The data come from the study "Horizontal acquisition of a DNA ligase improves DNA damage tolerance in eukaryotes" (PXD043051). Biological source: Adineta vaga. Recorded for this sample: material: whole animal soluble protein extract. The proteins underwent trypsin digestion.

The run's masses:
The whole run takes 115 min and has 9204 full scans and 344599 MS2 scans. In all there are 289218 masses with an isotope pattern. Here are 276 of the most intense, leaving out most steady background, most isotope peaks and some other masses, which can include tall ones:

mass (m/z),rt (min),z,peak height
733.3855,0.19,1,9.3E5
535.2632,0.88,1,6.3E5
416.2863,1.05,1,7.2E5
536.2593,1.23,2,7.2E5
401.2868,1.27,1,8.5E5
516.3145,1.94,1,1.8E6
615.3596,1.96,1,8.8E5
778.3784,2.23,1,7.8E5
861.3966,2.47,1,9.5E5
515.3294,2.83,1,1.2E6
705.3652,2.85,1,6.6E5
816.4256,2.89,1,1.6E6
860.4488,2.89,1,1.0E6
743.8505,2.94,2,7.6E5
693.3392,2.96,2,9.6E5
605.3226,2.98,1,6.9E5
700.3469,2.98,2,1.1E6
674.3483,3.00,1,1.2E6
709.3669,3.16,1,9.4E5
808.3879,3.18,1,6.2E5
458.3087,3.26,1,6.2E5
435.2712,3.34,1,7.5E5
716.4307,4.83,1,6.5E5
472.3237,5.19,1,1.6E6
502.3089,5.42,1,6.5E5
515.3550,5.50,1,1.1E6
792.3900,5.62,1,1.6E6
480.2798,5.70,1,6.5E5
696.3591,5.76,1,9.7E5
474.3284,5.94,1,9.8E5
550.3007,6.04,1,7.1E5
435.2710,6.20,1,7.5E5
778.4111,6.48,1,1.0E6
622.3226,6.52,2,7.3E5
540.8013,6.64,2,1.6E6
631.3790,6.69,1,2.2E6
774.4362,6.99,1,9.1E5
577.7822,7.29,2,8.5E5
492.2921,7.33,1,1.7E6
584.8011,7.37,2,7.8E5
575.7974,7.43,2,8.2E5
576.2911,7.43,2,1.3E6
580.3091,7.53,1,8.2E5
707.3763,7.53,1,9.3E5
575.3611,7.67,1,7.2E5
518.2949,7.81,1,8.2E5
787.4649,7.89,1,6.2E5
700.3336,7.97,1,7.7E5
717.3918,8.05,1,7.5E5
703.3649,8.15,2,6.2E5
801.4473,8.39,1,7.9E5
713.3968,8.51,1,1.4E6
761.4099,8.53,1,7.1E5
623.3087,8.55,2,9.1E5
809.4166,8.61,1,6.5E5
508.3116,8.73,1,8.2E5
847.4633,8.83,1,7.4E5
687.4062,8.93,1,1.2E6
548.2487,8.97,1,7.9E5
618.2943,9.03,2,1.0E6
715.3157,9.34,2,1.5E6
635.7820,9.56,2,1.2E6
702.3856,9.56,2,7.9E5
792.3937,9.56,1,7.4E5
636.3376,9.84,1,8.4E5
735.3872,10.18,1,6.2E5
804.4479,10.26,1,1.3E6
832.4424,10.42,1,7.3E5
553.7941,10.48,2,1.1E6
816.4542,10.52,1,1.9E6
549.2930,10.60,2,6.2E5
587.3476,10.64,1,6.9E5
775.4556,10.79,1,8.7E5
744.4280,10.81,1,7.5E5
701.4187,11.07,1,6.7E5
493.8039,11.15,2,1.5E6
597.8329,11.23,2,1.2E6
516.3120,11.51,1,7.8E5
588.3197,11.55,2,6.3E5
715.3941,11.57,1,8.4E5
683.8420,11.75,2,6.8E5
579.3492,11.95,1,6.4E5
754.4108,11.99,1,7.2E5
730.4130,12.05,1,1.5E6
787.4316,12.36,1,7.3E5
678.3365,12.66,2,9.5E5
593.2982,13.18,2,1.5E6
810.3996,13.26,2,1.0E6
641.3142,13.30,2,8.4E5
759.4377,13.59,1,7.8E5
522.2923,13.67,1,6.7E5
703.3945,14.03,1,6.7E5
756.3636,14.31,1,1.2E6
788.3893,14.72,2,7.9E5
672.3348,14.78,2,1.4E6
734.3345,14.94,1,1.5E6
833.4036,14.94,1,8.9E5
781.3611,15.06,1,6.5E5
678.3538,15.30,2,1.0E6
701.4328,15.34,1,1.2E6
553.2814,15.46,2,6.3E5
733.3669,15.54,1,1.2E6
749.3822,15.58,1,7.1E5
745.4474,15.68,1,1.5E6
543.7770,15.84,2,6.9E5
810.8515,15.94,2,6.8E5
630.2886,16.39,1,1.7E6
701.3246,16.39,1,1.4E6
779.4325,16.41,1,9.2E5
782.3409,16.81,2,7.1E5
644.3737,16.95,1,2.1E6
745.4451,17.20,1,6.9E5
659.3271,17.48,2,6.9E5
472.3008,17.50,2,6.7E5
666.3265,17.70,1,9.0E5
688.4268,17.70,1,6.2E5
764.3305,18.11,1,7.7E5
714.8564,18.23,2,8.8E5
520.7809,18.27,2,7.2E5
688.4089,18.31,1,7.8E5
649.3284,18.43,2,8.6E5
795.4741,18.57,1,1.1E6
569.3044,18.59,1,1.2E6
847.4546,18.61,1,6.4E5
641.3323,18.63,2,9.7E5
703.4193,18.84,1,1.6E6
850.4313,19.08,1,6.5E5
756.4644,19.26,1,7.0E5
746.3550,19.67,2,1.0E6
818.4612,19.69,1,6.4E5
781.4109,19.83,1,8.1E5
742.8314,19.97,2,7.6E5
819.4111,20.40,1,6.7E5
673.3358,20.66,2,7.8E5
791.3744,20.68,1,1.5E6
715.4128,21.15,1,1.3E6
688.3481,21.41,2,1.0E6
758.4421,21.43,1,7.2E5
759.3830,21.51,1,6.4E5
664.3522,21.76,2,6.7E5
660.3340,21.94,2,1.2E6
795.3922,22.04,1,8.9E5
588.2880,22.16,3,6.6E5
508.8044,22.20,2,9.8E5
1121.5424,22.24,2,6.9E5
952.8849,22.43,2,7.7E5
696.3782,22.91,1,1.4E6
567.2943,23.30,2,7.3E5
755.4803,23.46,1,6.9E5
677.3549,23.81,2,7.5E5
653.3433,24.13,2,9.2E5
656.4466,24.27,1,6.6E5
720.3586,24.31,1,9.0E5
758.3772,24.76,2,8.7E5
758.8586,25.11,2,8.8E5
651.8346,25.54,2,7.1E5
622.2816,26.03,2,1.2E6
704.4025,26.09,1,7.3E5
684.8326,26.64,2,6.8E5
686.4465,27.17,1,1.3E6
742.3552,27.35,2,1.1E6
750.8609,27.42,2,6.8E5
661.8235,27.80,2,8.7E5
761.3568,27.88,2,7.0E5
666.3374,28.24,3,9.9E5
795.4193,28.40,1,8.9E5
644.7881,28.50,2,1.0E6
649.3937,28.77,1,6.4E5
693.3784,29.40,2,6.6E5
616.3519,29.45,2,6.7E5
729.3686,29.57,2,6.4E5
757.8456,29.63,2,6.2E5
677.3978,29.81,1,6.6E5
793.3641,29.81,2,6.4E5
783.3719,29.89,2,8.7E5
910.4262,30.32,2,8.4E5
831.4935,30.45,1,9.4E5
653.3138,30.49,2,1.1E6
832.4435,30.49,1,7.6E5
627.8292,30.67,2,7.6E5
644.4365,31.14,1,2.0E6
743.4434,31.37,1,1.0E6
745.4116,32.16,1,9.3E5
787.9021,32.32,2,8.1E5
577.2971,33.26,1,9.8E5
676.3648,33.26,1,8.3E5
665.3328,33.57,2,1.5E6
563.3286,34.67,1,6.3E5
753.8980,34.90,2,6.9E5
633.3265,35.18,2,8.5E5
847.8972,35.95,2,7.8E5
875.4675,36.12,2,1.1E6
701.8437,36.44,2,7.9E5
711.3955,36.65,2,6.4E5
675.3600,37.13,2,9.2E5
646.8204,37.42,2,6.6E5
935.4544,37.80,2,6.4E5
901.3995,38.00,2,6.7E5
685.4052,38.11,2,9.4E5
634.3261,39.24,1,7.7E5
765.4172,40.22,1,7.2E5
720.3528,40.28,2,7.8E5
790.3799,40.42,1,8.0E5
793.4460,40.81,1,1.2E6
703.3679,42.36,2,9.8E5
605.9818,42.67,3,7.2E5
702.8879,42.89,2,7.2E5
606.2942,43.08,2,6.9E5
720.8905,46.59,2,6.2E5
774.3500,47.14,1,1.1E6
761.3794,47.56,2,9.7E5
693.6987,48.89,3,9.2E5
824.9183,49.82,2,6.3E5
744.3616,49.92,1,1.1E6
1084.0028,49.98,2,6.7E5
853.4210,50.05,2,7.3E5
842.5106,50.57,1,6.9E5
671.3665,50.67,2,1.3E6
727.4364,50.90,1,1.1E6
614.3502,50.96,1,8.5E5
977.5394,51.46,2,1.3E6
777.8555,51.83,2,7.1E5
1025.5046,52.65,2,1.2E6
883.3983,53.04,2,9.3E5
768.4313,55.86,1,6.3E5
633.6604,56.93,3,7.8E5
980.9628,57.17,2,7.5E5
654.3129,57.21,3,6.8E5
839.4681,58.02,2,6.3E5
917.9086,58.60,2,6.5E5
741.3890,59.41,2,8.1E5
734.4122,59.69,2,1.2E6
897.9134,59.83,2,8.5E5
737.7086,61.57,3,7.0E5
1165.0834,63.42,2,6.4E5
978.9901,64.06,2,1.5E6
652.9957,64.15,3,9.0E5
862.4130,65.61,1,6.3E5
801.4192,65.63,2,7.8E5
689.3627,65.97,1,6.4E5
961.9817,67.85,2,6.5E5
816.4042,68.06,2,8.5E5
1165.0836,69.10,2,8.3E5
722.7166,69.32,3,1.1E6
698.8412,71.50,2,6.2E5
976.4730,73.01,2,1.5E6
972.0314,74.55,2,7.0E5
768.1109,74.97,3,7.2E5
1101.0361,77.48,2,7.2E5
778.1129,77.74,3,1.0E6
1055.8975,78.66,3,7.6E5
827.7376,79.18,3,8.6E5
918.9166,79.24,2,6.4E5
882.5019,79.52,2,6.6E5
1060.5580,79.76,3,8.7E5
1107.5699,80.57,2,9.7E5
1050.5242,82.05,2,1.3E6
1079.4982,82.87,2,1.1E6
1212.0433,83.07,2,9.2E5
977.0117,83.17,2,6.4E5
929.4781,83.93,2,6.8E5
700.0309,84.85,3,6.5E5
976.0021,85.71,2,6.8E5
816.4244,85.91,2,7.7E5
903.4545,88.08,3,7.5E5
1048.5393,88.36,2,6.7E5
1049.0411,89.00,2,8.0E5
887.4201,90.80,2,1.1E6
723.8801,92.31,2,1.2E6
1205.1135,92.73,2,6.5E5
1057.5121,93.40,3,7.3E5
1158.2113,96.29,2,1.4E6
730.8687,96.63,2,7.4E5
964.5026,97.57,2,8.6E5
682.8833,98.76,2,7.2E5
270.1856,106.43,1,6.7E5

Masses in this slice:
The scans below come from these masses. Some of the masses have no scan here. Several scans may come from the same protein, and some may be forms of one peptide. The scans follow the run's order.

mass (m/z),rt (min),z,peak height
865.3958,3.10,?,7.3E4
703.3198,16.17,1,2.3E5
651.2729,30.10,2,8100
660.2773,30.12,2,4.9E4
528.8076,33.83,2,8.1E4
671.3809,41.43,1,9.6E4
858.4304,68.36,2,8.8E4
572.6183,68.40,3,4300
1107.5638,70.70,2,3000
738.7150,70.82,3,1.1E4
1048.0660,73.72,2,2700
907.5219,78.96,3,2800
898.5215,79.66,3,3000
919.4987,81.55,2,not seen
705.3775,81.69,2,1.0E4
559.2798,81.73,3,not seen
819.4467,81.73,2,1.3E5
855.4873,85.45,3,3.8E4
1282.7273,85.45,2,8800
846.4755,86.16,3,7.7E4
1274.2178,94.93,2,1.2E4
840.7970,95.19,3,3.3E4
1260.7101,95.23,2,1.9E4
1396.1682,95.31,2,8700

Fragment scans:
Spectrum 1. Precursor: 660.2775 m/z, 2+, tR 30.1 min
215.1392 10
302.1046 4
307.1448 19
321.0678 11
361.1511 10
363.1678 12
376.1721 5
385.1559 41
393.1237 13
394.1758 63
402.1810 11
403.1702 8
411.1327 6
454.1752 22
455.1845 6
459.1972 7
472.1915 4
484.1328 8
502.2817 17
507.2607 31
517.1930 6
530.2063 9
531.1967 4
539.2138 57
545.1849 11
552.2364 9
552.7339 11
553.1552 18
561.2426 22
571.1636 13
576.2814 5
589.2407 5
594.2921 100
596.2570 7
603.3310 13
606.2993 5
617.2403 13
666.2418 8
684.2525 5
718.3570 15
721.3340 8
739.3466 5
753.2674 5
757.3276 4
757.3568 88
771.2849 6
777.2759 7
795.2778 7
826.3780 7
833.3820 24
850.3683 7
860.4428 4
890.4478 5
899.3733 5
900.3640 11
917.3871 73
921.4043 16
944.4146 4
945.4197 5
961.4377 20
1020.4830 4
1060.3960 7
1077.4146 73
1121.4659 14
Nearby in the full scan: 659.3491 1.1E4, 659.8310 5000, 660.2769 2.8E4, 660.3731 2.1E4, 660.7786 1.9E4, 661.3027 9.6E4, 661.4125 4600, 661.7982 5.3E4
Interpretation: EIC[Carbamidomethyl]C[Carbamidomethyl]YSISC[Carbamidomethyl]K, 99%
Peak assignments:
mz,ion
307.1448,y2
394.1758,y3
507.2607,y4
594.2921,y5
757.3568,y6
917.3871,y7
459.1972,y7^2
1077.4146,y8
539.2138,y8^2
576.2814,y5-H2O
739.3466,y6-H2O
899.3733,y7-H2O
900.3640,y7-NH3
1060.3960,y8-NH3
530.2063,y8-H2O^2
385.1559,b3-H2O
545.1849,b4-H2O
795.2778,b6-H2O
215.1392,a2
321.0678,int C[Carbamidomethyl]C[Carbamidomethyl]
393.1237,int C[Carbamidomethyl]YS-H2O
411.1327,int C[Carbamidomethyl]YS
484.1328,int C[Carbamidomethyl]C[Carbamidomethyl]Y
571.1636,int C[Carbamidomethyl]C[Carbamidomethyl]YS

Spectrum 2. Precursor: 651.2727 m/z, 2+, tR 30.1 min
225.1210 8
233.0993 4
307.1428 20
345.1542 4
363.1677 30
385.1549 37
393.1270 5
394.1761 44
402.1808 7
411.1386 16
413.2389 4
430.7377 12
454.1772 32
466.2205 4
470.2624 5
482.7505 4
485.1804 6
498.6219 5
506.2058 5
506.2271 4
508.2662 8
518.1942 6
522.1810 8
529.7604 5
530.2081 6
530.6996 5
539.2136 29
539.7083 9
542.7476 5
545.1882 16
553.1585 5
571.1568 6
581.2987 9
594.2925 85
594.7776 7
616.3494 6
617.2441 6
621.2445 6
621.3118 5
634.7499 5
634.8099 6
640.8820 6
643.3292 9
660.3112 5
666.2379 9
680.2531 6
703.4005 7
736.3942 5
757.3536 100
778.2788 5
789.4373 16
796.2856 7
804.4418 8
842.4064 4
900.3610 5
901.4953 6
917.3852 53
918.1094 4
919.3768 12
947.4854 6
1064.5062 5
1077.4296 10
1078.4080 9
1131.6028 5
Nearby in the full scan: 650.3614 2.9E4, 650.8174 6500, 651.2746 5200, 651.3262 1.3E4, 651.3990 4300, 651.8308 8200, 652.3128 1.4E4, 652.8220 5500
Compared with scan 1, this peptide measures about 18.01 Da lighter. Shared peaks include scan 1's y2, y3, y5, y6, y7, y8 and y8^2.
Interpretation: [Glu->pyro-Glu]-EIC[Carbamidomethyl]C[Carbamidomethyl]YSISC[Carbamidomethyl]K, 75%
Peak assignments:
mz,ion
307.1428,y2
394.1761,y3
594.2925,y5
757.3536,y6
917.3852,y7
1077.4296,y8
539.2136,y8^2
225.1210,b2
385.1549,b3
545.1882,b4
900.3610,y7-NH3
530.2081,y8-H2O^2
530.6996,y8-NH3^2

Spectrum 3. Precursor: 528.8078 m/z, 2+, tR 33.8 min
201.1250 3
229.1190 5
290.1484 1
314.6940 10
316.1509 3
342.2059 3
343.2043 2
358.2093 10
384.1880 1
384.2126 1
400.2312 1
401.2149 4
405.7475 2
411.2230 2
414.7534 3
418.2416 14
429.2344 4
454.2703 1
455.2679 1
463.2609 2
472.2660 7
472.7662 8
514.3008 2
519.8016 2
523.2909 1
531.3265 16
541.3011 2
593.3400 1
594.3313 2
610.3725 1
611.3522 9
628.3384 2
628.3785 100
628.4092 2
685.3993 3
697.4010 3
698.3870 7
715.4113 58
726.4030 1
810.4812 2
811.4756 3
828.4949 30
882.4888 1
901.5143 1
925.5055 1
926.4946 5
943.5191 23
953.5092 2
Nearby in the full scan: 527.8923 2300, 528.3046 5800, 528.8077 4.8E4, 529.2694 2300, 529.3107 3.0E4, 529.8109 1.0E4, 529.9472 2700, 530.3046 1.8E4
Interpretation: LDLSPIKDR, 99%
Peak assignments:
mz,ion
290.1484,y2
418.2416,y3
531.3265,y4
628.3785,y5
314.6940,y5^2
715.4113,y6
358.2093,y6^2
828.4949,y7
414.7534,y7^2
943.5191,y8
472.2660,y8^2
229.1190,b2
342.2059,b3
429.2344,b4
882.4888,b8
400.2312,y3-H2O
401.2149,y3-NH3
514.3008,y4-NH3
610.3725,y5-H2O
611.3522,y5-NH3
697.4010,y6-H2O
698.3870,y6-NH3
810.4812,y7-H2O
811.4756,y7-NH3
405.7475,y7-H2O^2
925.5055,y8-H2O
926.4946,y8-NH3
463.2609,y8-H2O^2
411.2230,b4-H2O
201.1250,a2
519.8016,prec-H2O^2
316.1509,int DLS
454.2703,int PIKD
472.7662,y8^2 isotope

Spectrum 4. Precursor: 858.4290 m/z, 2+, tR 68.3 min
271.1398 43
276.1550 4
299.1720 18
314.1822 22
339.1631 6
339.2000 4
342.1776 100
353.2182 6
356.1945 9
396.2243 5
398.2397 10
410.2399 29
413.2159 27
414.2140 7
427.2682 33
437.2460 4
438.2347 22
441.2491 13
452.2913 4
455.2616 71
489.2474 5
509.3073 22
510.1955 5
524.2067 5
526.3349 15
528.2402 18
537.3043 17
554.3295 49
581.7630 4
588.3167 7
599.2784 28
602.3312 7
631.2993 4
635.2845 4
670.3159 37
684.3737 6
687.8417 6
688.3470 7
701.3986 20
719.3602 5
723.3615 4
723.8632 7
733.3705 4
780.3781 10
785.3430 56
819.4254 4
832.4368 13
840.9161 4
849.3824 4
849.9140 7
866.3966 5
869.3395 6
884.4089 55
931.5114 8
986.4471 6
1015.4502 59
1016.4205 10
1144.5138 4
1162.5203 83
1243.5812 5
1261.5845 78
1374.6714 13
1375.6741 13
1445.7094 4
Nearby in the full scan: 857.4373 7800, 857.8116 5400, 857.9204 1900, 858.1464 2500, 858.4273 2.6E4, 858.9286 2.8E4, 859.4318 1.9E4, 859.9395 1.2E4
Interpretation: GVNAIVFMVDAADHEK, 99%
Peak assignments:
mz,ion
276.1550,y2
413.2159,y3
528.2402,y4
599.2784,y5
670.3159,y6
785.3430,y7
884.4089,y8
1015.4502,y9
1162.5203,y10
581.7630,y10^2
1261.5845,y11
631.2993,y11^2
1374.6714,y12
687.8417,y12^2
1445.7094,y13
723.3615,y13^2
780.3781,y14^2
271.1398,b3
342.1776,b4
455.2616,b5
554.3295,b6
701.3986,b7
832.4368,b8
931.5114,b9
866.3966,y8-H2O
1144.5138,y10-H2O
1243.5812,y11-H2O
437.2460,b5-H2O
438.2347,b5-NH3
537.3043,b6-NH3
684.3737,b7-NH3
314.1822,a4
427.2682,a5
526.3349,a6
849.9140,prec-NH3^2
299.1720,int NAI
398.2397,int VNAI
688.3470,y12^2 isotope
723.8632,y13^2 isotope
1375.6741,y12 isotope

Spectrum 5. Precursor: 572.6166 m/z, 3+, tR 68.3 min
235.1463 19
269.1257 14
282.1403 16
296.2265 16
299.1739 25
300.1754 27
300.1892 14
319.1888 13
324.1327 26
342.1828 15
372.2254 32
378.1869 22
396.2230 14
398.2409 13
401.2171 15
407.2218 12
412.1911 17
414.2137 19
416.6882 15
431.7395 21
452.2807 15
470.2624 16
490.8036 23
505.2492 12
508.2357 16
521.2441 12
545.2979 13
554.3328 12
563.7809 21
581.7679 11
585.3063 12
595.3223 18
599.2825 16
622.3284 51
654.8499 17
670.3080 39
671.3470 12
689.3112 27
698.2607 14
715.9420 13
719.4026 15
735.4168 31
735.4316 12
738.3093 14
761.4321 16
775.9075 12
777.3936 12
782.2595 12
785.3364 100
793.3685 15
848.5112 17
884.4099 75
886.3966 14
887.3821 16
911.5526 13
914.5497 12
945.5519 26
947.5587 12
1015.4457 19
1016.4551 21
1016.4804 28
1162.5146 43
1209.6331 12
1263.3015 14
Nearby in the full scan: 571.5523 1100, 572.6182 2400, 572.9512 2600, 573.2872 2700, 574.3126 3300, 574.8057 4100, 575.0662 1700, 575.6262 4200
The same neutral mass as scan 4, in a different charge state and at about the same time. The peaks in common include that scan's b6, y5, y6, y7, y8, y9, y10 and y10^2.
Interpretation: GVNAIVFMVDAADHEK, 90%
Peak assignments:
mz,ion
599.2825,y5
670.3080,y6
785.3364,y7
884.4099,y8
1015.4457,y9
508.2357,y9^2
1162.5146,y10
581.7679,y10^2
342.1828,b4
554.3328,b6
299.1739,int NAI
324.1327,int ADH
378.1869,int VFM
398.2409,int VNAI
1016.4551,y9 isotope

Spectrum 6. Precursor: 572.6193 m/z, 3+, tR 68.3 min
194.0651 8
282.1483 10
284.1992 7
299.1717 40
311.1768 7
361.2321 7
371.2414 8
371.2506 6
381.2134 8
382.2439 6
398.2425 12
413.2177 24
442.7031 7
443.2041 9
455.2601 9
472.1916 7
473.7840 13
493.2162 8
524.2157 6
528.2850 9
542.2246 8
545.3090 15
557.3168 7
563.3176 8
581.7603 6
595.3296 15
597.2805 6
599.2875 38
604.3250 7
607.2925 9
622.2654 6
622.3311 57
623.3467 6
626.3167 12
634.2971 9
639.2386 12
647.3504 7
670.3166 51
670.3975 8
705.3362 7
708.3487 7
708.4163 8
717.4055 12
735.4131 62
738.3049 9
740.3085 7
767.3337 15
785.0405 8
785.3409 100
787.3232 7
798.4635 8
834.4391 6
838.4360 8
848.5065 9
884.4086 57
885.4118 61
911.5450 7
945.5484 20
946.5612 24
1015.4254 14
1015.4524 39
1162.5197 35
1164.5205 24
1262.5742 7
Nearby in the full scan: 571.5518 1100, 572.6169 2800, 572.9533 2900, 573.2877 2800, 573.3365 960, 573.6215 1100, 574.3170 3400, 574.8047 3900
The same neutral mass as scan 4, at another charge and at about the same time. Recurring here: that scan's y3, y5, y6, y7, y8, y9, y10 and y10^2.
Interpretation: GVNAIVFMVDAADHEK, 99%
Peak assignments:
mz,ion
413.2177,y3
599.2875,y5
670.3166,y6
785.3409,y7
884.4086,y8
442.7031,y8^2
1015.4524,y9
1162.5197,y10
581.7603,y10^2
455.2601,b5
767.3337,y7-H2O
284.1992,int AIV
299.1717,int NAI
398.2425,int VNAI
885.4118,y8 isotope

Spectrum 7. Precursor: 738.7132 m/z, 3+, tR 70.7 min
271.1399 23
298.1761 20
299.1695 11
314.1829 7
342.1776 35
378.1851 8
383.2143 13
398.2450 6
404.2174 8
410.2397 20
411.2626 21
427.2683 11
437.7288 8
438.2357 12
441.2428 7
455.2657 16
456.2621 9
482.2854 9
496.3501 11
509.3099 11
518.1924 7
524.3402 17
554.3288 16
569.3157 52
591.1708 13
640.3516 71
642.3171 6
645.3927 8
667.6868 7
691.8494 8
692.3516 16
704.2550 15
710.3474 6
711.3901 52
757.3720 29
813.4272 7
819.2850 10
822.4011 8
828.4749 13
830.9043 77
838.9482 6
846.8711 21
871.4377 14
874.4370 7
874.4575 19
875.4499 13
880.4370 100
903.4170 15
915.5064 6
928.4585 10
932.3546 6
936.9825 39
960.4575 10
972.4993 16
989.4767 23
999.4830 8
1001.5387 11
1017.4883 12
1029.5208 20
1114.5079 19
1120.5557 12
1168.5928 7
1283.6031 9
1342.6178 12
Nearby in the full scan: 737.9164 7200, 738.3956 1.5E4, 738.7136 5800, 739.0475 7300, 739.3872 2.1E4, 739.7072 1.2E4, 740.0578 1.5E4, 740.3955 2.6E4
Relative to scan 4, the neutral mass is about 498.27 Da heavier. Recurring here: that scan's b3, b4, b5 and b6. Moved by the same mass, divided by the ion's charge: scan 4's y6 to 1168.5928 (y11 here), y10^2 to 830.9043 (y15^2 here), y11^2 to 880.4370 (y16^2 here), y12^2 to 936.9825 (y17^2 here), y13^2 to 972.4993 (y18^2 here).
Interpretation: GVNAIVFMVDAADHEKLDAAK, 99%
Peak assignments:
mz,ion
404.2174,y4
645.3927,y6
1168.5928,y11
642.3171,y12^2
691.8494,y13^2
757.3720,y14^2
830.9043,y15^2
880.4370,y16^2
936.9825,y17^2
972.4993,y18^2
1029.5208,y19^2
271.1399,b3
342.1776,b4
455.2657,b5
554.3288,b6
822.4011,y15-NH3^2
871.4377,y16-H2O^2
928.4585,y17-NH3^2
438.2357,b5-NH3
314.1829,a4
427.2683,a5
299.1695,int NAI
378.1851,int VFM

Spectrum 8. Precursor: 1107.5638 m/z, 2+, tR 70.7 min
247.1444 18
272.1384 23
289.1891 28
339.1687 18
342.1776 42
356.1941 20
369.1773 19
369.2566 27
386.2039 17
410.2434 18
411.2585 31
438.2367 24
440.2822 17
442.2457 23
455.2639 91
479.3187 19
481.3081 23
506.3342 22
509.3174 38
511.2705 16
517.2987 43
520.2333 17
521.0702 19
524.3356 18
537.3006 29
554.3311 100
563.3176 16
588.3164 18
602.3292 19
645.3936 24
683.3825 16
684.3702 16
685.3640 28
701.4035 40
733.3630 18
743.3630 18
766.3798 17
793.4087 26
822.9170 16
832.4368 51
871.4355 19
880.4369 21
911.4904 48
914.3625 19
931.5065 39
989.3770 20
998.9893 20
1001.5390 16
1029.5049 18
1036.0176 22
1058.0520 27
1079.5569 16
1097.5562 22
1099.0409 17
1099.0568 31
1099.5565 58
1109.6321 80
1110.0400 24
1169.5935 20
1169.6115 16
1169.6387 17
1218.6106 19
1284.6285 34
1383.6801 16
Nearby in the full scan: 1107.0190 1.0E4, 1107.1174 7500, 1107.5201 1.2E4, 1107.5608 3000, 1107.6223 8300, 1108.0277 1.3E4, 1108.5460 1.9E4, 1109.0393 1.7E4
Same neutral mass as scan 7, at another charge and at about the same time. Shared peaks include scan 7's b4, b5, b6, y6, y16^2 and y19^2.
Interpretation: GVNAIVFMVDAADHEKLDAAK, 99%
Peak assignments:
mz,ion
289.1891,y3
517.2987,y5
645.3936,y6
911.4904,y8
1097.5562,y10
880.4369,y16^2
1029.5049,y19^2
342.1776,b4
455.2639,b5
554.3311,b6
701.4035,b7
832.4368,b8
931.5065,b9
998.9893,b19^2
386.2039,y4-H2O
1079.5569,y10-H2O
871.4355,y16-H2O^2
438.2367,b5-NH3
537.3006,b6-NH3
683.3825,b7-H2O
684.3702,b7-NH3
1099.5565,b11-H2O
1099.0568,prec-NH3^2
247.1444,int VF

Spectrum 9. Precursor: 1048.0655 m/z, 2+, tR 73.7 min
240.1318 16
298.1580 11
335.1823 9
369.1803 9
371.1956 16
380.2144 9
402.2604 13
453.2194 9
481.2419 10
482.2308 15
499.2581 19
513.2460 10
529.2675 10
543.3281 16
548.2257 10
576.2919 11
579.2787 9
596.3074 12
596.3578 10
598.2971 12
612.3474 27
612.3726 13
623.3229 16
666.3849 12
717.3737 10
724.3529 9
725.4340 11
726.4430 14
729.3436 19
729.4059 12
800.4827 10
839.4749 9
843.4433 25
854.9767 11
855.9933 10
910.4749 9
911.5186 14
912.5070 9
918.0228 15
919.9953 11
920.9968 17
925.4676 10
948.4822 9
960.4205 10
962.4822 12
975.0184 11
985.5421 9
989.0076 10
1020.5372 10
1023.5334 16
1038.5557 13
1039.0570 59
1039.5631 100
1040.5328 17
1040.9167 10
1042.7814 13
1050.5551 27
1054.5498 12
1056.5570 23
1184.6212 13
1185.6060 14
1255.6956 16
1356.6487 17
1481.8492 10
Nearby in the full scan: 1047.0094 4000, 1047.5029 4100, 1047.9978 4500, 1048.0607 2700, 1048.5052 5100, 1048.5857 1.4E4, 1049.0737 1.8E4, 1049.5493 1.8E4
Interpretation: EKENIDITLQWLIQHSK, 99%
Peak assignments:
mz,ion
499.2581,y4
612.3474,y5
725.4340,y6
911.5186,y7
1039.5631,y8
854.9767,y14^2
729.3436,b6
1056.5570,b9
1184.6212,b10
975.0184,b16^2
482.2308,y4-NH3
910.4749,y15-H2O^2
240.1318,b2-H2O
369.1803,b3-H2O
596.3074,b5-H2O
925.4676,b8-H2O
1038.5557,b9-H2O
1039.0570,prec-H2O^2

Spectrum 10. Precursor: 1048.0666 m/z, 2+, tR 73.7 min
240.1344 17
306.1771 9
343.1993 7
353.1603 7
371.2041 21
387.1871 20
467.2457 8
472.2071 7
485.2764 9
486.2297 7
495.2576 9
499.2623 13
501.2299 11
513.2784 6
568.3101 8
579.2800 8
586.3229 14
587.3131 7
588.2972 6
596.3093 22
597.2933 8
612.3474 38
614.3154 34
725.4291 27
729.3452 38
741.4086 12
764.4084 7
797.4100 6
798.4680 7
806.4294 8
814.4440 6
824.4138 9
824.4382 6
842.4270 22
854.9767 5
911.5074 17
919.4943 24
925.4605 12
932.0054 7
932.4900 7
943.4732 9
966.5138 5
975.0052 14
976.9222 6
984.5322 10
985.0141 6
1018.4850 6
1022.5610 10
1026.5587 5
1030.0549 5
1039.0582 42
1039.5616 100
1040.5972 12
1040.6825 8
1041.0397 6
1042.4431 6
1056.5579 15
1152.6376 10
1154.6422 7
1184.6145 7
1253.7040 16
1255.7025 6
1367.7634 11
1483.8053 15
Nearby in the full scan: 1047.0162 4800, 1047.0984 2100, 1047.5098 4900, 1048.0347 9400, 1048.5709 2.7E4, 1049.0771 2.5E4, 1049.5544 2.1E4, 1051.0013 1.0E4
Same precursor as scan 9 and at about the same time. The peaks in common include that scan's b10, b16^2, y4, y5, y6, y7, y8 and y14^2.
Interpretation: EKENIDITLQWLIQHSK, 99%
Peak assignments:
mz,ion
371.2041,y3
499.2623,y4
612.3474,y5
725.4291,y6
911.5074,y7
1039.5616,y8
1253.7040,y10
741.4086,y12^2
854.9767,y14^2
919.4943,y15^2
387.1871,b3
501.2299,b4
614.3154,b5
729.3452,b6
842.4270,b7
943.4732,b8
1056.5579,b9
1184.6145,b10
975.0052,b16^2
568.3101,y9-NH3^2
240.1344,b2-H2O
596.3093,b5-H2O
597.2933,b5-NH3
824.4138,b7-H2O
925.4605,b8-H2O
586.3229,a5
1039.0582,prec-H2O^2
343.1993,int TLQ
472.2071,int ENID

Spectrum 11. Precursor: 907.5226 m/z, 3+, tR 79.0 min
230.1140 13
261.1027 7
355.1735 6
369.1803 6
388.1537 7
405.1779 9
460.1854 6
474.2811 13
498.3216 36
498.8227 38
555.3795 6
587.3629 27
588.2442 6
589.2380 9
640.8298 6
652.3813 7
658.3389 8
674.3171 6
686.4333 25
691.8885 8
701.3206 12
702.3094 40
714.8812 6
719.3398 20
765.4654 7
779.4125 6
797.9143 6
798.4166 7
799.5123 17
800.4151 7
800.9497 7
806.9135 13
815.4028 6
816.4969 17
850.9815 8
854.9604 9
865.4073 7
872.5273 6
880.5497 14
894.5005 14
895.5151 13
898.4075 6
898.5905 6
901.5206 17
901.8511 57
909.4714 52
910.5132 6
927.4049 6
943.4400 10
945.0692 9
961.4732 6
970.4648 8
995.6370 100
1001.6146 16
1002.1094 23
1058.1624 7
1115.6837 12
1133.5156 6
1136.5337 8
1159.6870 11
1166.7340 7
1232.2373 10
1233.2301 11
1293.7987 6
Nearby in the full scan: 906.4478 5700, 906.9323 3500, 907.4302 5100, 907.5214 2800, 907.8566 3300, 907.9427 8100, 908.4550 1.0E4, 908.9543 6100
Interpretation: QEFSNLLEKPQLQGIPVLVLGNKR, 99%
Peak assignments:
mz,ion
474.2811,y4
587.3629,y5
686.4333,y6
799.5123,y7
898.5905,y8
995.6370,y9
498.3216,y9^2
1293.7987,y12
816.4969,y15^2
880.5497,y16^2
945.0692,y17^2
1001.6146,y18^2
1058.1624,y19^2
1232.2373,y22^2
405.1779,b3
719.3398,b6
961.4732,b8
806.9135,b14^2
388.1537,b3-NH3
588.2442,b5-H2O
701.3206,b6-H2O
702.3094,b6-NH3
815.4028,b7-NH3
943.4400,b8-H2O
797.9143,b14-H2O^2
798.4166,b14-NH3^2
854.9604,b15-NH3^2
230.1140,a2
901.5206,prec-H2O^3
901.8511,prec-NH3^3
498.8227,y9^2 isotope
1002.1094,y18^2 isotope

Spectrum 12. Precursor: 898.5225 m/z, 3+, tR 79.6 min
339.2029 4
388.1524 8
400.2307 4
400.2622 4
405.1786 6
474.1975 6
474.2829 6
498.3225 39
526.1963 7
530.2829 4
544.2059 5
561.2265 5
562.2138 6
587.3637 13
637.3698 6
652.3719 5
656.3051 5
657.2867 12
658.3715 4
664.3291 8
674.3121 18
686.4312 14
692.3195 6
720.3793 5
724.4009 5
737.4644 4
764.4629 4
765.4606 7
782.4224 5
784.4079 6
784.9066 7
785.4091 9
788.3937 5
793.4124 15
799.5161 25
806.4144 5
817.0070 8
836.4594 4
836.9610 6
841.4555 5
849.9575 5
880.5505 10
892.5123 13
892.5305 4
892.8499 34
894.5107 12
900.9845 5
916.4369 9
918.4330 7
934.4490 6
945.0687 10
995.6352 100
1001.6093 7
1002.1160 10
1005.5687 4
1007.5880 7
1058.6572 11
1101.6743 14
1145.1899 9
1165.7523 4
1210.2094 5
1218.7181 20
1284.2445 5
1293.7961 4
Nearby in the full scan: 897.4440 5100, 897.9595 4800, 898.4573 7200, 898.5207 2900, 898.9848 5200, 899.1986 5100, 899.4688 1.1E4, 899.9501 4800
Interpretation: QEFSSLLEKPQLQGIPVLVLGNKR, 99%
Peak assignments:
mz,ion
474.2829,y4
587.3637,y5
686.4312,y6
799.5161,y7
400.2622,y7^2
995.6352,y9
498.3225,y9^2
1165.7523,y11
1293.7961,y12
880.5505,y16^2
945.0687,y17^2
1001.6093,y18^2
1101.6743,y20^2
1145.1899,y21^2
1218.7181,y22^2
405.1786,b3
692.3195,b6
934.4490,b8
793.4124,b14^2
849.9575,b15^2
400.2307,y3-NH3
1210.2094,y22-NH3^2
388.1524,b3-NH3
474.1975,b4-H2O
561.2265,b5-H2O
562.2138,b5-NH3
674.3121,b6-H2O
788.3937,b7-NH3
916.4369,b8-H2O
784.4079,b14-H2O^2
784.9066,b14-NH3^2
841.4555,b15-NH3^2
664.3291,a6
892.5123,prec-H2O^3
892.8499,prec-NH3^3
339.2029,int PQL
637.3698,int PQLQGI
785.4091,b14-NH3^2 isotope
1002.1160,y18^2 isotope

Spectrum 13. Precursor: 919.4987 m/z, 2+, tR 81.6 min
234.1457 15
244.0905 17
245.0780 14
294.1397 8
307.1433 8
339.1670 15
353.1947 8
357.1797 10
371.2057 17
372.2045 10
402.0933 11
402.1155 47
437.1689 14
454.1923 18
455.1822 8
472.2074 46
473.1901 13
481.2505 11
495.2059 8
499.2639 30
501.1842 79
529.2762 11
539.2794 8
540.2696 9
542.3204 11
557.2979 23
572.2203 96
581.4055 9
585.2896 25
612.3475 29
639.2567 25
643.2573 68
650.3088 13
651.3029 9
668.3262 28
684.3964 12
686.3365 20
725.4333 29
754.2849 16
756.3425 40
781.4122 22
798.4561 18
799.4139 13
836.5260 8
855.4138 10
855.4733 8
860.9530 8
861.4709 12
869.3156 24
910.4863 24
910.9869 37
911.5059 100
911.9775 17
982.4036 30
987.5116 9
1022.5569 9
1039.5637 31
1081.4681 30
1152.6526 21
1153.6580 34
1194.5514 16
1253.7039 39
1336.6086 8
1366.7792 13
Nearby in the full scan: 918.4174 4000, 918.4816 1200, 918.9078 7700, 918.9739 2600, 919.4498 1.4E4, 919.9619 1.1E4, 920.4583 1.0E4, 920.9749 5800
Compared with scan 9, this peptide measures about 257.13 Da lighter. Shared peaks include that scan's y4, y5, y6, y7 and y8. Shifted by that mass: scan 9's b6 to 472.2074 (b4 here), b9 to 799.4139 (b7 here).
Interpretation: ENIDITLQWLIQHSK, 99%
Peak assignments:
mz,ion
234.1457,y2
371.2057,y3
499.2639,y4
612.3475,y5
725.4333,y6
911.5059,y7
1039.5637,y8
1152.6526,y9
1253.7039,y10
1366.7792,y11
244.0905,b2
357.1797,b3
472.2074,b4
585.2896,b5
686.3365,b6
799.4139,b7
353.1947,y3-H2O
481.2505,y4-H2O
1022.5569,y8-NH3
339.1670,b3-H2O
454.1923,b4-H2O
455.1822,b4-NH3
668.3262,b6-H2O
781.4122,b7-H2O
557.2979,a5
910.4863,prec-H2O^2
910.9869,prec-NH3^2
529.2762,int TLQW

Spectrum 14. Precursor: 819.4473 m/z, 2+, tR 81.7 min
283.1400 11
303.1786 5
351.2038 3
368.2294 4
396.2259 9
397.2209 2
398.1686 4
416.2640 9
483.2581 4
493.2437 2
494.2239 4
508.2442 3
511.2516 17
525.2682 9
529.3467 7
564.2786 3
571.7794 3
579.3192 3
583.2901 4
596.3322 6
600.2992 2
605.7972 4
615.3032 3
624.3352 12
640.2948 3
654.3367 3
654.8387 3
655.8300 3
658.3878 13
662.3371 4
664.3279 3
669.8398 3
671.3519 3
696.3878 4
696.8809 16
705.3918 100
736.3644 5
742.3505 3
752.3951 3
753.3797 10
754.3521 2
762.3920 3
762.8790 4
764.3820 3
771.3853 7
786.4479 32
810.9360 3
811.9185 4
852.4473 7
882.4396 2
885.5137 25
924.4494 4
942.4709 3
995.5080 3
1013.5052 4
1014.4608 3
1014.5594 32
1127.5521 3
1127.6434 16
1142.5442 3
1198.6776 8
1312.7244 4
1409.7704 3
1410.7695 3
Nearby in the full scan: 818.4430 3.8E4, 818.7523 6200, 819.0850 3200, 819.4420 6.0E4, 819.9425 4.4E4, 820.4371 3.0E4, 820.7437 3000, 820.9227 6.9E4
Interpretation: DLPNALEVQELIQR, 99%
Peak assignments:
mz,ion
303.1786,y2
416.2640,y3
529.3467,y4
658.3878,y5
786.4479,y6
885.5137,y7
1014.5594,y8
1127.6434,y9
1198.6776,y10
1312.7244,y11
1409.7704,y12
705.3918,y12^2
511.2516,b5
624.3352,b6
753.3797,b7
852.4473,b8
696.3878,y12-H2O^2
696.8809,y12-NH3^2
493.2437,b5-H2O
494.2239,b5-NH3
483.2581,a5
810.9360,prec-NH3^2
283.1400,int PNA
396.2259,int LPNA
525.2682,int PNALE
1410.7695,y12 isotope

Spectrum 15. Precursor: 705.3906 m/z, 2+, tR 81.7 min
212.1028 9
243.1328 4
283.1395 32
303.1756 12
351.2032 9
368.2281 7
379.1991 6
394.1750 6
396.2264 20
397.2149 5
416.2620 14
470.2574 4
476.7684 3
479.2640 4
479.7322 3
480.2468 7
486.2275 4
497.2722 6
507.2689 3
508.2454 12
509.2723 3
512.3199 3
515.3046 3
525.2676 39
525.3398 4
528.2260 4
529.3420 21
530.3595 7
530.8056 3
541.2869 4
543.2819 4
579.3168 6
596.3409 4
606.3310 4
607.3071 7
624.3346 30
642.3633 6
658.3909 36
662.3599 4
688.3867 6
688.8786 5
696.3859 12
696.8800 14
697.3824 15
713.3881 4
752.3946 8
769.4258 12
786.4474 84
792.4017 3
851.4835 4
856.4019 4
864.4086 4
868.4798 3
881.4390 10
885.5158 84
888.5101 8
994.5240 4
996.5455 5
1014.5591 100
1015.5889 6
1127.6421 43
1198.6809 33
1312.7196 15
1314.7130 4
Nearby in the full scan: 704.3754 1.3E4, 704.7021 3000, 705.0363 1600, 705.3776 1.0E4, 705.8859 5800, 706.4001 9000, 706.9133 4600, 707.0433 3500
Compared with scan 14, this peptide measures about 228.11 Da lighter. Shared peaks include scan 14's y4, y5, y6, y7, y8, y9, y10 and y11. Moved by the same mass: scan 14's b5 to 283.1395 (b3 here), b6 to 396.2264 (b4 here), b7 to 525.2676 (b5 here), b8 to 624.3346 (b6 here).
Interpretation: PNALEVQELIQR, 99%
Peak assignments:
mz,ion
303.1756,y2
416.2620,y3
529.3420,y4
658.3909,y5
786.4474,y6
885.5158,y7
1014.5591,y8
1127.6421,y9
1198.6809,y10
1312.7196,y11
212.1028,b2
283.1395,b3
396.2264,b4
525.2676,b5
624.3346,b6
752.3946,b7
881.4390,b8
994.5240,b9
512.3199,y4-NH3
769.4258,y6-NH3
868.4798,y7-NH3
996.5455,y8-H2O
379.1991,b4-NH3
508.2454,b5-NH3
606.3310,b6-H2O
607.3071,b6-NH3
864.4086,b8-NH3
368.2281,a4
497.2722,a5
596.3409,a6
696.3859,prec-H2O^2
696.8800,prec-NH3^2
243.1328,int LE
697.3824,prec-NH3^2 isotope

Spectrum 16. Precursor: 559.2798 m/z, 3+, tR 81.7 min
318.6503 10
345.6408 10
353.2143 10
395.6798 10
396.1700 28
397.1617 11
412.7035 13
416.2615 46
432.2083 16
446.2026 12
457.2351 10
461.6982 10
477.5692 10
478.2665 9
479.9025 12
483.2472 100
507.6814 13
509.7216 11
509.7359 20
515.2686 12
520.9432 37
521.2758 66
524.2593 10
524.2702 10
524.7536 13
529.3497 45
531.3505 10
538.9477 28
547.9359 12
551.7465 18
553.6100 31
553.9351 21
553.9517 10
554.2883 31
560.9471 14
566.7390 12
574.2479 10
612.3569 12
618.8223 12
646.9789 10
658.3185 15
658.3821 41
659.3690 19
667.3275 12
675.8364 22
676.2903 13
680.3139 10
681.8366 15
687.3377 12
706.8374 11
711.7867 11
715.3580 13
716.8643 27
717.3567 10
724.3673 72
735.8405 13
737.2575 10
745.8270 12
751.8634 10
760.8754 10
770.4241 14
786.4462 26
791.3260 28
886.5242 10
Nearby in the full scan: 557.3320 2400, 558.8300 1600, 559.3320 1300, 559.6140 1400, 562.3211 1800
Against scan 14, the neutral mass is about 37.94 Da heavier. Shared peaks include scan 14's y3, y4, y5 and y6. Shifted by that mass, divided by the ion's charge: scan 14's b7 to 791.3260, y12^2 to 724.3673.
Interpretation: DLPNALEVQELIQR + a calcium ion in place of two protons (+37.947 Da) (site open), 90%
Peak assignments:
mz,ion
416.2615,y3
529.3497,y4
658.3821,y5
786.4462,y6
618.8223,y10^2
675.8364,y11^2
724.3673,y12^2
483.2472,y12^3
520.9432,y13^3
791.3260,b7
667.3275,y11-NH3^2
715.3580,y12-H2O^2
553.6100,prec-NH3^3
521.2758,y13^3 isotope

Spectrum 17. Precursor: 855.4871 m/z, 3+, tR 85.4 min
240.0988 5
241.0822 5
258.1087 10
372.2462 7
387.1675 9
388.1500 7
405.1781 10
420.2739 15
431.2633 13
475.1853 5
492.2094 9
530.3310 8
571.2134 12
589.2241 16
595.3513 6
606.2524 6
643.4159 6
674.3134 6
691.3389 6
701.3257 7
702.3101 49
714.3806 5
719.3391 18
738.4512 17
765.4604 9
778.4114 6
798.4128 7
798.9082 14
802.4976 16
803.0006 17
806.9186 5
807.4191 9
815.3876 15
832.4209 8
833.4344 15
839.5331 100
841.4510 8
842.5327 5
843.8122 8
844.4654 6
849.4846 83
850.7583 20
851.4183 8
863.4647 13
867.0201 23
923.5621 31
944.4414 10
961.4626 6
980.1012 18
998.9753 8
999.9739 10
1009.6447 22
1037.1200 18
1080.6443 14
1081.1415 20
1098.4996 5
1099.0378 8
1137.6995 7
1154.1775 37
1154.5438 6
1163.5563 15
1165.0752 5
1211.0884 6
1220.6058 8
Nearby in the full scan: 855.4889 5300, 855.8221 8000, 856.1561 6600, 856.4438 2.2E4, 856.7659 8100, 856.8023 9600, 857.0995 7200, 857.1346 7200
Relative to scan 11, the neutral mass is about 156.11 Da lighter. Shared peaks include that scan's b3, b6, b8 and b14^2. Shifted by that mass, divided by the ion's charge: that scan's y5 to 431.2633 (y4 here), y6 to 530.3310 (y5 here), y7 to 643.4159 (y6 here), y9 to 839.5331 (y8 here), y9^2 to 420.2739 (y8^2 here).
Interpretation: QEFSNLLEKPQLQGIPVLVLGNK, 99%
Peak assignments:
mz,ion
431.2633,y4
530.3310,y5
643.4159,y6
839.5331,y8
420.2739,y8^2
1009.6447,y10
1137.6995,y11
738.4512,y14^2
802.4976,y15^2
867.0201,y16^2
923.5621,y17^2
980.1012,y18^2
1037.1200,y19^2
1080.6443,y20^2
1154.1775,y21^2
258.1087,b2
405.1781,b3
492.2094,b4
606.2524,b5
719.3391,b6
832.4209,b7
961.4626,b8
714.3806,b12^2
778.4114,b13^2
806.9186,b14^2
863.4647,b15^2
240.0988,b2-H2O
241.0822,b2-NH3
387.1675,b3-H2O
388.1500,b3-NH3
475.1853,b4-NH3
589.2241,b5-NH3
701.3257,b6-H2O
702.3101,b6-NH3
815.3876,b7-NH3
944.4414,b8-NH3
798.4128,b14-NH3^2
691.3389,a6
849.4846,prec-H2O^3
798.9082,b14-NH3^2 isotope
803.0006,y15^2 isotope
807.4191,b14^2 isotope
1081.1415,y20^2 isotope

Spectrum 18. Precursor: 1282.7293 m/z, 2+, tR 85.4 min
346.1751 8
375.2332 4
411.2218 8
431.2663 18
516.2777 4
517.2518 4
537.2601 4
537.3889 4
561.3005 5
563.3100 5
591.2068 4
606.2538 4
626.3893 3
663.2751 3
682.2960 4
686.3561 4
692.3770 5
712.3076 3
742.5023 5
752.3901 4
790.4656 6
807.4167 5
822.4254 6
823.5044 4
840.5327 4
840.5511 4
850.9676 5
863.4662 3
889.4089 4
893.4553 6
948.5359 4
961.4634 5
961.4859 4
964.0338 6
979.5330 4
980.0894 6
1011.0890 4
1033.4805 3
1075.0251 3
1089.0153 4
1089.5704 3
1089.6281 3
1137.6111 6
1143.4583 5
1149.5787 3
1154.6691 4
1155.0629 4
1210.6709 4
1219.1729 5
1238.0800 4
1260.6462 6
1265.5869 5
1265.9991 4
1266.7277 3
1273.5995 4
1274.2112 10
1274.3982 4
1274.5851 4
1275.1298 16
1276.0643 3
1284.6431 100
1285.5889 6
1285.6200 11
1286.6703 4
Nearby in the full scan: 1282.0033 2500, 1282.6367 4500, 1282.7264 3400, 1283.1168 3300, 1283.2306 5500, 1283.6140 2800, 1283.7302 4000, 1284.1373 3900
Same neutral mass as scan 17, in a different charge state and at about the same time. The peaks in common include scan 17's b5, b8, b15^2, y4 and y18^2.
Interpretation: QEFSNLLEKPQLQGIPVLVLGNK, 55%; SIALKIIDLEHQNVTVRASTISR, 10%
Peak assignments for the leading candidate:
mz,ion
431.2663,y4
980.0894,y18^2
606.2538,b5
961.4634,b8
1089.5704,b9
863.4662,b15^2
626.3893,y6-NH3
1274.2112,prec-NH3^2

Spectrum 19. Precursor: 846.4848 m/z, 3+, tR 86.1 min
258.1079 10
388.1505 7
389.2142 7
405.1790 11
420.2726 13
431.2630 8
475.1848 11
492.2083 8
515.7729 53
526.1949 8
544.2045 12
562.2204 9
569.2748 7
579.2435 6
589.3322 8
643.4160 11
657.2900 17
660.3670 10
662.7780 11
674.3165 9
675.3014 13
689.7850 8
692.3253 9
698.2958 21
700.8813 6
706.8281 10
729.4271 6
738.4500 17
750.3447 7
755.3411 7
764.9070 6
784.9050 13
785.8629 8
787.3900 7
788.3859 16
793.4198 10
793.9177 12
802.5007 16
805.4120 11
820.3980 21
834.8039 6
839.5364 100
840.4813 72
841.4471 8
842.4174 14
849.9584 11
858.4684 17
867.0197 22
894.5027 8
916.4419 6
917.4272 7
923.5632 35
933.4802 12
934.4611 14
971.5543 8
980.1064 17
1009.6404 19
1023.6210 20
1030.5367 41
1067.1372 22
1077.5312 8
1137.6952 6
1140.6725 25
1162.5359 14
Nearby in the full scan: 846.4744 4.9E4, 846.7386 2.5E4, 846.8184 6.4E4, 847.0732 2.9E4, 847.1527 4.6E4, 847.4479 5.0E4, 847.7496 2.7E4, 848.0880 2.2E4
Relative to scan 12, the neutral mass is about 156.11 Da lighter. The peaks in common include scan 12's b3, b6, b8, b14^2 and b15^2. Moved by the same mass, divided by the ion's charge: that scan's y7 to 643.4160 (y6 here), y9 to 839.5364 (y8 here), y9^2 to 420.2726 (y8^2 here), y11 to 1009.6404 (y10 here), y12 to 1137.6952 (y11 here).
Interpretation: QEFSSLLEKPQLQGIPVLVLGNK, 99%
Peak assignments:
mz,ion
431.2630,y4
643.4160,y6
839.5364,y8
420.2726,y8^2
1009.6404,y10
1137.6952,y11
738.4500,y14^2
802.5007,y15^2
867.0197,y16^2
923.5632,y17^2
980.1064,y18^2
1023.6210,y19^2
1067.1372,y20^2
1140.6725,y21^2
258.1079,b2
405.1790,b3
492.2083,b4
579.2435,b5
692.3253,b6
805.4120,b7
934.4611,b8
700.8813,b12^2
764.9070,b13^2
793.4198,b14^2
849.9584,b15^2
388.1505,b3-NH3
475.1848,b4-NH3
562.2204,b5-NH3
674.3165,b6-H2O
675.3014,b6-NH3
788.3859,b7-NH3
916.4419,b8-H2O
917.4272,b8-NH3
784.9050,b14-NH3^2
841.4471,b15-NH3^2
840.4813,prec-H2O^3
793.9177,b14^2 isotope
Looks chimeric with: TLYNAC[Carbamidomethyl]MHAFDALPIC[Carbamidomethyl]ALVDSR [z=3] - y5 589.3322, y6 660.3670, y7 820.3980, y8 933.4802, y9 1030.5367

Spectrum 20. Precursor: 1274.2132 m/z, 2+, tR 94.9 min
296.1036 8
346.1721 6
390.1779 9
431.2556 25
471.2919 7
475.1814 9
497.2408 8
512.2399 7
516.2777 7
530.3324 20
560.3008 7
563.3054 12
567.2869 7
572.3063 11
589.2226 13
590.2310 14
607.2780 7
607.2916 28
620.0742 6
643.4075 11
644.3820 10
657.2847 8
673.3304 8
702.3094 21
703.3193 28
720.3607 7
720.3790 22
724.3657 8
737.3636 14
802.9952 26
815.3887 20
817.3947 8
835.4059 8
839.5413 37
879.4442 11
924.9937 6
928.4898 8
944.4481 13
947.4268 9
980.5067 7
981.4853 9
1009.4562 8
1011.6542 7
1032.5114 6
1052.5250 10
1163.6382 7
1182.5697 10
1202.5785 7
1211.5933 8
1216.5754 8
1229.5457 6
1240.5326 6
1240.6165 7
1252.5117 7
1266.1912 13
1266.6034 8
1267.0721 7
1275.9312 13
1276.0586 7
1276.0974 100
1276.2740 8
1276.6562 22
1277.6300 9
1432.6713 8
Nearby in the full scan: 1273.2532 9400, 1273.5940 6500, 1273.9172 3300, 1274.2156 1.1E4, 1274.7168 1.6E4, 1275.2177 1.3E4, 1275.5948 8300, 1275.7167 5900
Against scan 17, this peptide measures about 17.03 Da lighter. Shared peaks include scan 17's y4, y5, y6 and y8. Shifted by that mass: that scan's b4 to 475.1814, b5 to 589.2226, b6 to 702.3094, b7 to 815.3887, b8 to 944.4481.
Interpretation: [Gln->pyro-Glu]-QEFSNLLEKPQLQGIPVLVLGNK, 90%
Peak assignments:
mz,ion
431.2556,y4
530.3324,y5
643.4075,y6
839.5413,y8
475.1814,b4
589.2226,b5
702.3094,b6
815.3887,b7
944.4481,b8

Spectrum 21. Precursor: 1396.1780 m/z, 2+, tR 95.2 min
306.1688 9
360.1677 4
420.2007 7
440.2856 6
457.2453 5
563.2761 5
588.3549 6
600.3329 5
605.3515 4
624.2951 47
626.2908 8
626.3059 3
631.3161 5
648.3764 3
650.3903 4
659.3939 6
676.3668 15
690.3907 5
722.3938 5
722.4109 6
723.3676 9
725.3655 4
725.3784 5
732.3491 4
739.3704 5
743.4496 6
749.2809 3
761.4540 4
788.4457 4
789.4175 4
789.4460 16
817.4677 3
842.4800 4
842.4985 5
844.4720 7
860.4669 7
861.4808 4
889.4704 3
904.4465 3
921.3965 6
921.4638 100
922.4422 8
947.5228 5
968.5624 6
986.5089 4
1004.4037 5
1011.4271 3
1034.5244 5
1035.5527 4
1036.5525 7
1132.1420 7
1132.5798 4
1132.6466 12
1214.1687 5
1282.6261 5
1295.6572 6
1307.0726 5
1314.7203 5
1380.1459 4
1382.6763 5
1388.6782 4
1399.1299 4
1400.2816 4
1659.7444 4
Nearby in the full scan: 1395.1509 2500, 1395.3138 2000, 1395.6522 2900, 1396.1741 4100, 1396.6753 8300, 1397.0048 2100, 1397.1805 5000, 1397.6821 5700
Interpretation: TTFVNLIASGQYSEDMIPTVGFNMR, 90%
Peak assignments:
mz,ion
420.2007,y3
624.2951,y5
723.3676,y6
921.4638,y8
1659.7444,y14
563.2761,b5
676.3668,b6
789.4460,b7
947.5228,b9
1132.5798,b11
1295.6572,b12
1382.6763,b13
904.4465,y8-NH3
842.4800,b8-H2O
761.4540,a7
440.2856,int VNLI

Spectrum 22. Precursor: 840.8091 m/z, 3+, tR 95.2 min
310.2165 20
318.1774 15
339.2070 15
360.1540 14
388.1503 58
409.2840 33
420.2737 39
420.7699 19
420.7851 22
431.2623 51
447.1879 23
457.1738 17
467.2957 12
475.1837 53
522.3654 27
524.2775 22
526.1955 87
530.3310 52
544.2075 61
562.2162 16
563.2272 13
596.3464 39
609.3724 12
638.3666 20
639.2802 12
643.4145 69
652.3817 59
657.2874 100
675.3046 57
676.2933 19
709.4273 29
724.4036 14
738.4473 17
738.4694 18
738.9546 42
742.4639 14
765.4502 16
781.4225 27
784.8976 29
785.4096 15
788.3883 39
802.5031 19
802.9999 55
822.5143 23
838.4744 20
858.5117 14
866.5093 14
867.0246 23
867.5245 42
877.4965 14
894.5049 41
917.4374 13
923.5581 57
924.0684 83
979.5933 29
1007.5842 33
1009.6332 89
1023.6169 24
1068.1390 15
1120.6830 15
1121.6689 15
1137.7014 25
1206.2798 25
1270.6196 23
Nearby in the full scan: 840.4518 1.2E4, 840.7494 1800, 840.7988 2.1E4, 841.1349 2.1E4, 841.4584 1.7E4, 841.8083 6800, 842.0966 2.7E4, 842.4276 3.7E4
Compared with scan 19, the neutral mass is about 17.03 Da lighter. Recurring here: scan 19's y8^2, y10, y11, y14^2, y15^2, y16^2, y17^2 and y19^2. Moved by the same mass: that scan's b3 to 388.1503, b4 to 475.1837, b5 to 562.2162, b6 to 675.3046, b7 to 788.3883.
Interpretation: [Gln->pyro-Glu]-QEFSSLLEKPQLQGIPVLVLGNK, 99%
Peak assignments:
mz,ion
318.1774,y3
431.2623,y4
530.3310,y5
643.4145,y6
420.2737,y8^2
1009.6332,y10
1137.7014,y11
738.4473,y14^2
802.5031,y15^2
867.0246,y16^2
923.5581,y17^2
1023.6169,y19^2
388.1503,b3
475.1837,b4
562.2162,b5
675.3046,b6
788.3883,b7
917.4374,b8
1270.6196,b11
784.8976,b14^2
822.5143,y8-NH3
1120.6830,y11-NH3
858.5117,y16-NH3^2
457.1738,b4-H2O
544.2075,b5-H2O
657.2874,b6-H2O
360.1540,a3
447.1879,a4
409.2840,int PVLV
467.2957,int KPQL
522.3654,int PVLVL
867.5245,y16^2 isotope

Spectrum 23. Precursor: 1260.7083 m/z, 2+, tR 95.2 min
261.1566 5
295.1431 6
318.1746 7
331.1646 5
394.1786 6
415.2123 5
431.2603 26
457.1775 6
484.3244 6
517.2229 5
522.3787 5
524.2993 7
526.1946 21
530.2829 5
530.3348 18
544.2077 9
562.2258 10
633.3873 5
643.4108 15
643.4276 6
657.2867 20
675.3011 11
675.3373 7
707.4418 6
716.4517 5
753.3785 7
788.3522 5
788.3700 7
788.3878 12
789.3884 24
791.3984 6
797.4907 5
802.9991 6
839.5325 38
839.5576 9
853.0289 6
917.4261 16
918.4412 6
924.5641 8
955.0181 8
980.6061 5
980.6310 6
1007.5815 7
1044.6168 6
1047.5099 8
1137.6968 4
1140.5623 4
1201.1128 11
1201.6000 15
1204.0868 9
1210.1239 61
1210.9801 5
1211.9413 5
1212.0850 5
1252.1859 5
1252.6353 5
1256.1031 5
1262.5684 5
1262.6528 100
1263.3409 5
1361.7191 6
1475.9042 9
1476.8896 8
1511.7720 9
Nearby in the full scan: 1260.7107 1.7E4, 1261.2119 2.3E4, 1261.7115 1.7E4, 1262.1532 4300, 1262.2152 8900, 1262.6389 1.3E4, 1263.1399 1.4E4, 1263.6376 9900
Same neutral mass as scan 22, in a different charge state and at about the same time. Recurring here: scan 22's b6, b7, b8, y3, y4, y5, y6 and y11.
Interpretation: [Gln->pyro-Glu]-QEFSSLLEKPQLQGIPVLVLGNK, 99%
Peak assignments:
mz,ion
261.1566,y2
318.1746,y3
431.2603,y4
530.3348,y5
643.4108,y6
839.5325,y8
1137.6968,y11
1475.9042,y14
675.3011,b6
788.3878,b7
917.4261,b8
1511.7720,b13
457.1775,b4-H2O
544.2077,b5-H2O
657.2867,b6-H2O
1252.6353,b11-H2O
1252.1859,prec-NH3^2

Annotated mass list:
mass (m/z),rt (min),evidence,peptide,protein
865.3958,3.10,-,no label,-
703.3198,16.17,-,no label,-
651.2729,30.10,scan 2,[Glu->pyro-Glu]-EIC[Carbamidomethyl]C[Carbamidomethyl]YSISC[Carbamidomethyl]K (uncertain),"26S proteasome complex subunit SEM1 (A0A814E8X3), if the peptide is right"
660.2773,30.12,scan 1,EIC[Carbamidomethyl]C[Carbamidomethyl]YSISC[Carbamidomethyl]K,26S proteasome complex subunit SEM1 (A0A814E8X3)
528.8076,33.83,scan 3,LDLSPIKDR,a variant or close relative of 26S proteasome complex subunit SEM1 (A0A814E8X3)
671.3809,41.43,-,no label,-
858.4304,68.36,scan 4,GVNAIVFMVDAADHEK,26S proteasome complex subunit SEM1 (A0A814E8X3)
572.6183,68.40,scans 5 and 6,GVNAIVFMVDAADHEK,26S proteasome complex subunit SEM1 (A0A814E8X3)
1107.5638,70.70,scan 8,GVNAIVFMVDAADHEKLDAAK,26S proteasome complex subunit SEM1 (A0A814E8X3)
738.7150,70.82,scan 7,GVNAIVFMVDAADHEKLDAAK,26S proteasome complex subunit SEM1 (A0A814E8X3)
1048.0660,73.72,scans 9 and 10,EKENIDITLQWLIQHSK,26S proteasome complex subunit SEM1 (A0A814E8X3)
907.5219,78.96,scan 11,QEFSNLLEKPQLQGIPVLVLGNKR,a variant or close relative of 26S proteasome complex subunit SEM1 (A0A814E8X3)
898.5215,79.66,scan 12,QEFSSLLEKPQLQGIPVLVLGNKR,26S proteasome complex subunit SEM1 (A0A814E8X3)
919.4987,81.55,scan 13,ENIDITLQWLIQHSK,26S proteasome complex subunit SEM1 (A0A814E8X3)
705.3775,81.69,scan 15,PNALEVQELIQR,26S proteasome complex subunit SEM1 (A0A814E8X3)
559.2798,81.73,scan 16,"DLPNALEVQELIQR plus a calcium ion in place of two protons (+37.947 Da), site not determined",26S proteasome complex subunit SEM1 (A0A814E8X3)
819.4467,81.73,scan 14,DLPNALEVQELIQR,26S proteasome complex subunit SEM1 (A0A814E8X3)
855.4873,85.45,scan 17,QEFSNLLEKPQLQGIPVLVLGNK,a variant or close relative of 26S proteasome complex subunit SEM1 (A0A814E8X3)
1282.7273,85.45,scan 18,QEFSNLLEKPQLQGIPVLVLGNK (uncertain),"a variant or close relative of 26S proteasome complex subunit SEM1 (A0A814E8X3), if the peptide is right"
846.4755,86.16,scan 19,QEFSSLLEKPQLQGIPVLVLGNK,26S proteasome complex subunit SEM1 (A0A814E8X3)
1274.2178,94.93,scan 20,[Gln->pyro-Glu]-QEFSNLLEKPQLQGIPVLVLGNK,a variant or close relative of 26S proteasome complex subunit SEM1 (A0A814E8X3)
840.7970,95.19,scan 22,[Gln->pyro-Glu]-QEFSSLLEKPQLQGIPVLVLGNK,26S proteasome complex subunit SEM1 (A0A814E8X3)
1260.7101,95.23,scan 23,[Gln->pyro-Glu]-QEFSSLLEKPQLQGIPVLVLGNK,26S proteasome complex subunit SEM1 (A0A814E8X3)
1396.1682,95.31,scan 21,TTFVNLIASGQYSEDMIPTVGFNMR,26S proteasome complex subunit SEM1 (A0A814E8X3)

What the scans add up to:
- Scans 1, 3, 4, 5, 6, 7, 8, 9, 10, 11, 12, 13, 14, 15, 16, 17, 19, 20, 21, 22 and 23: 13 peptides of 26S proteasome complex subunit SEM1 (EDS130_LOCUS13201, A0A814E8X3, Adineta ricciae) or of its close relatives. Scans 2 and 18 may belong here too.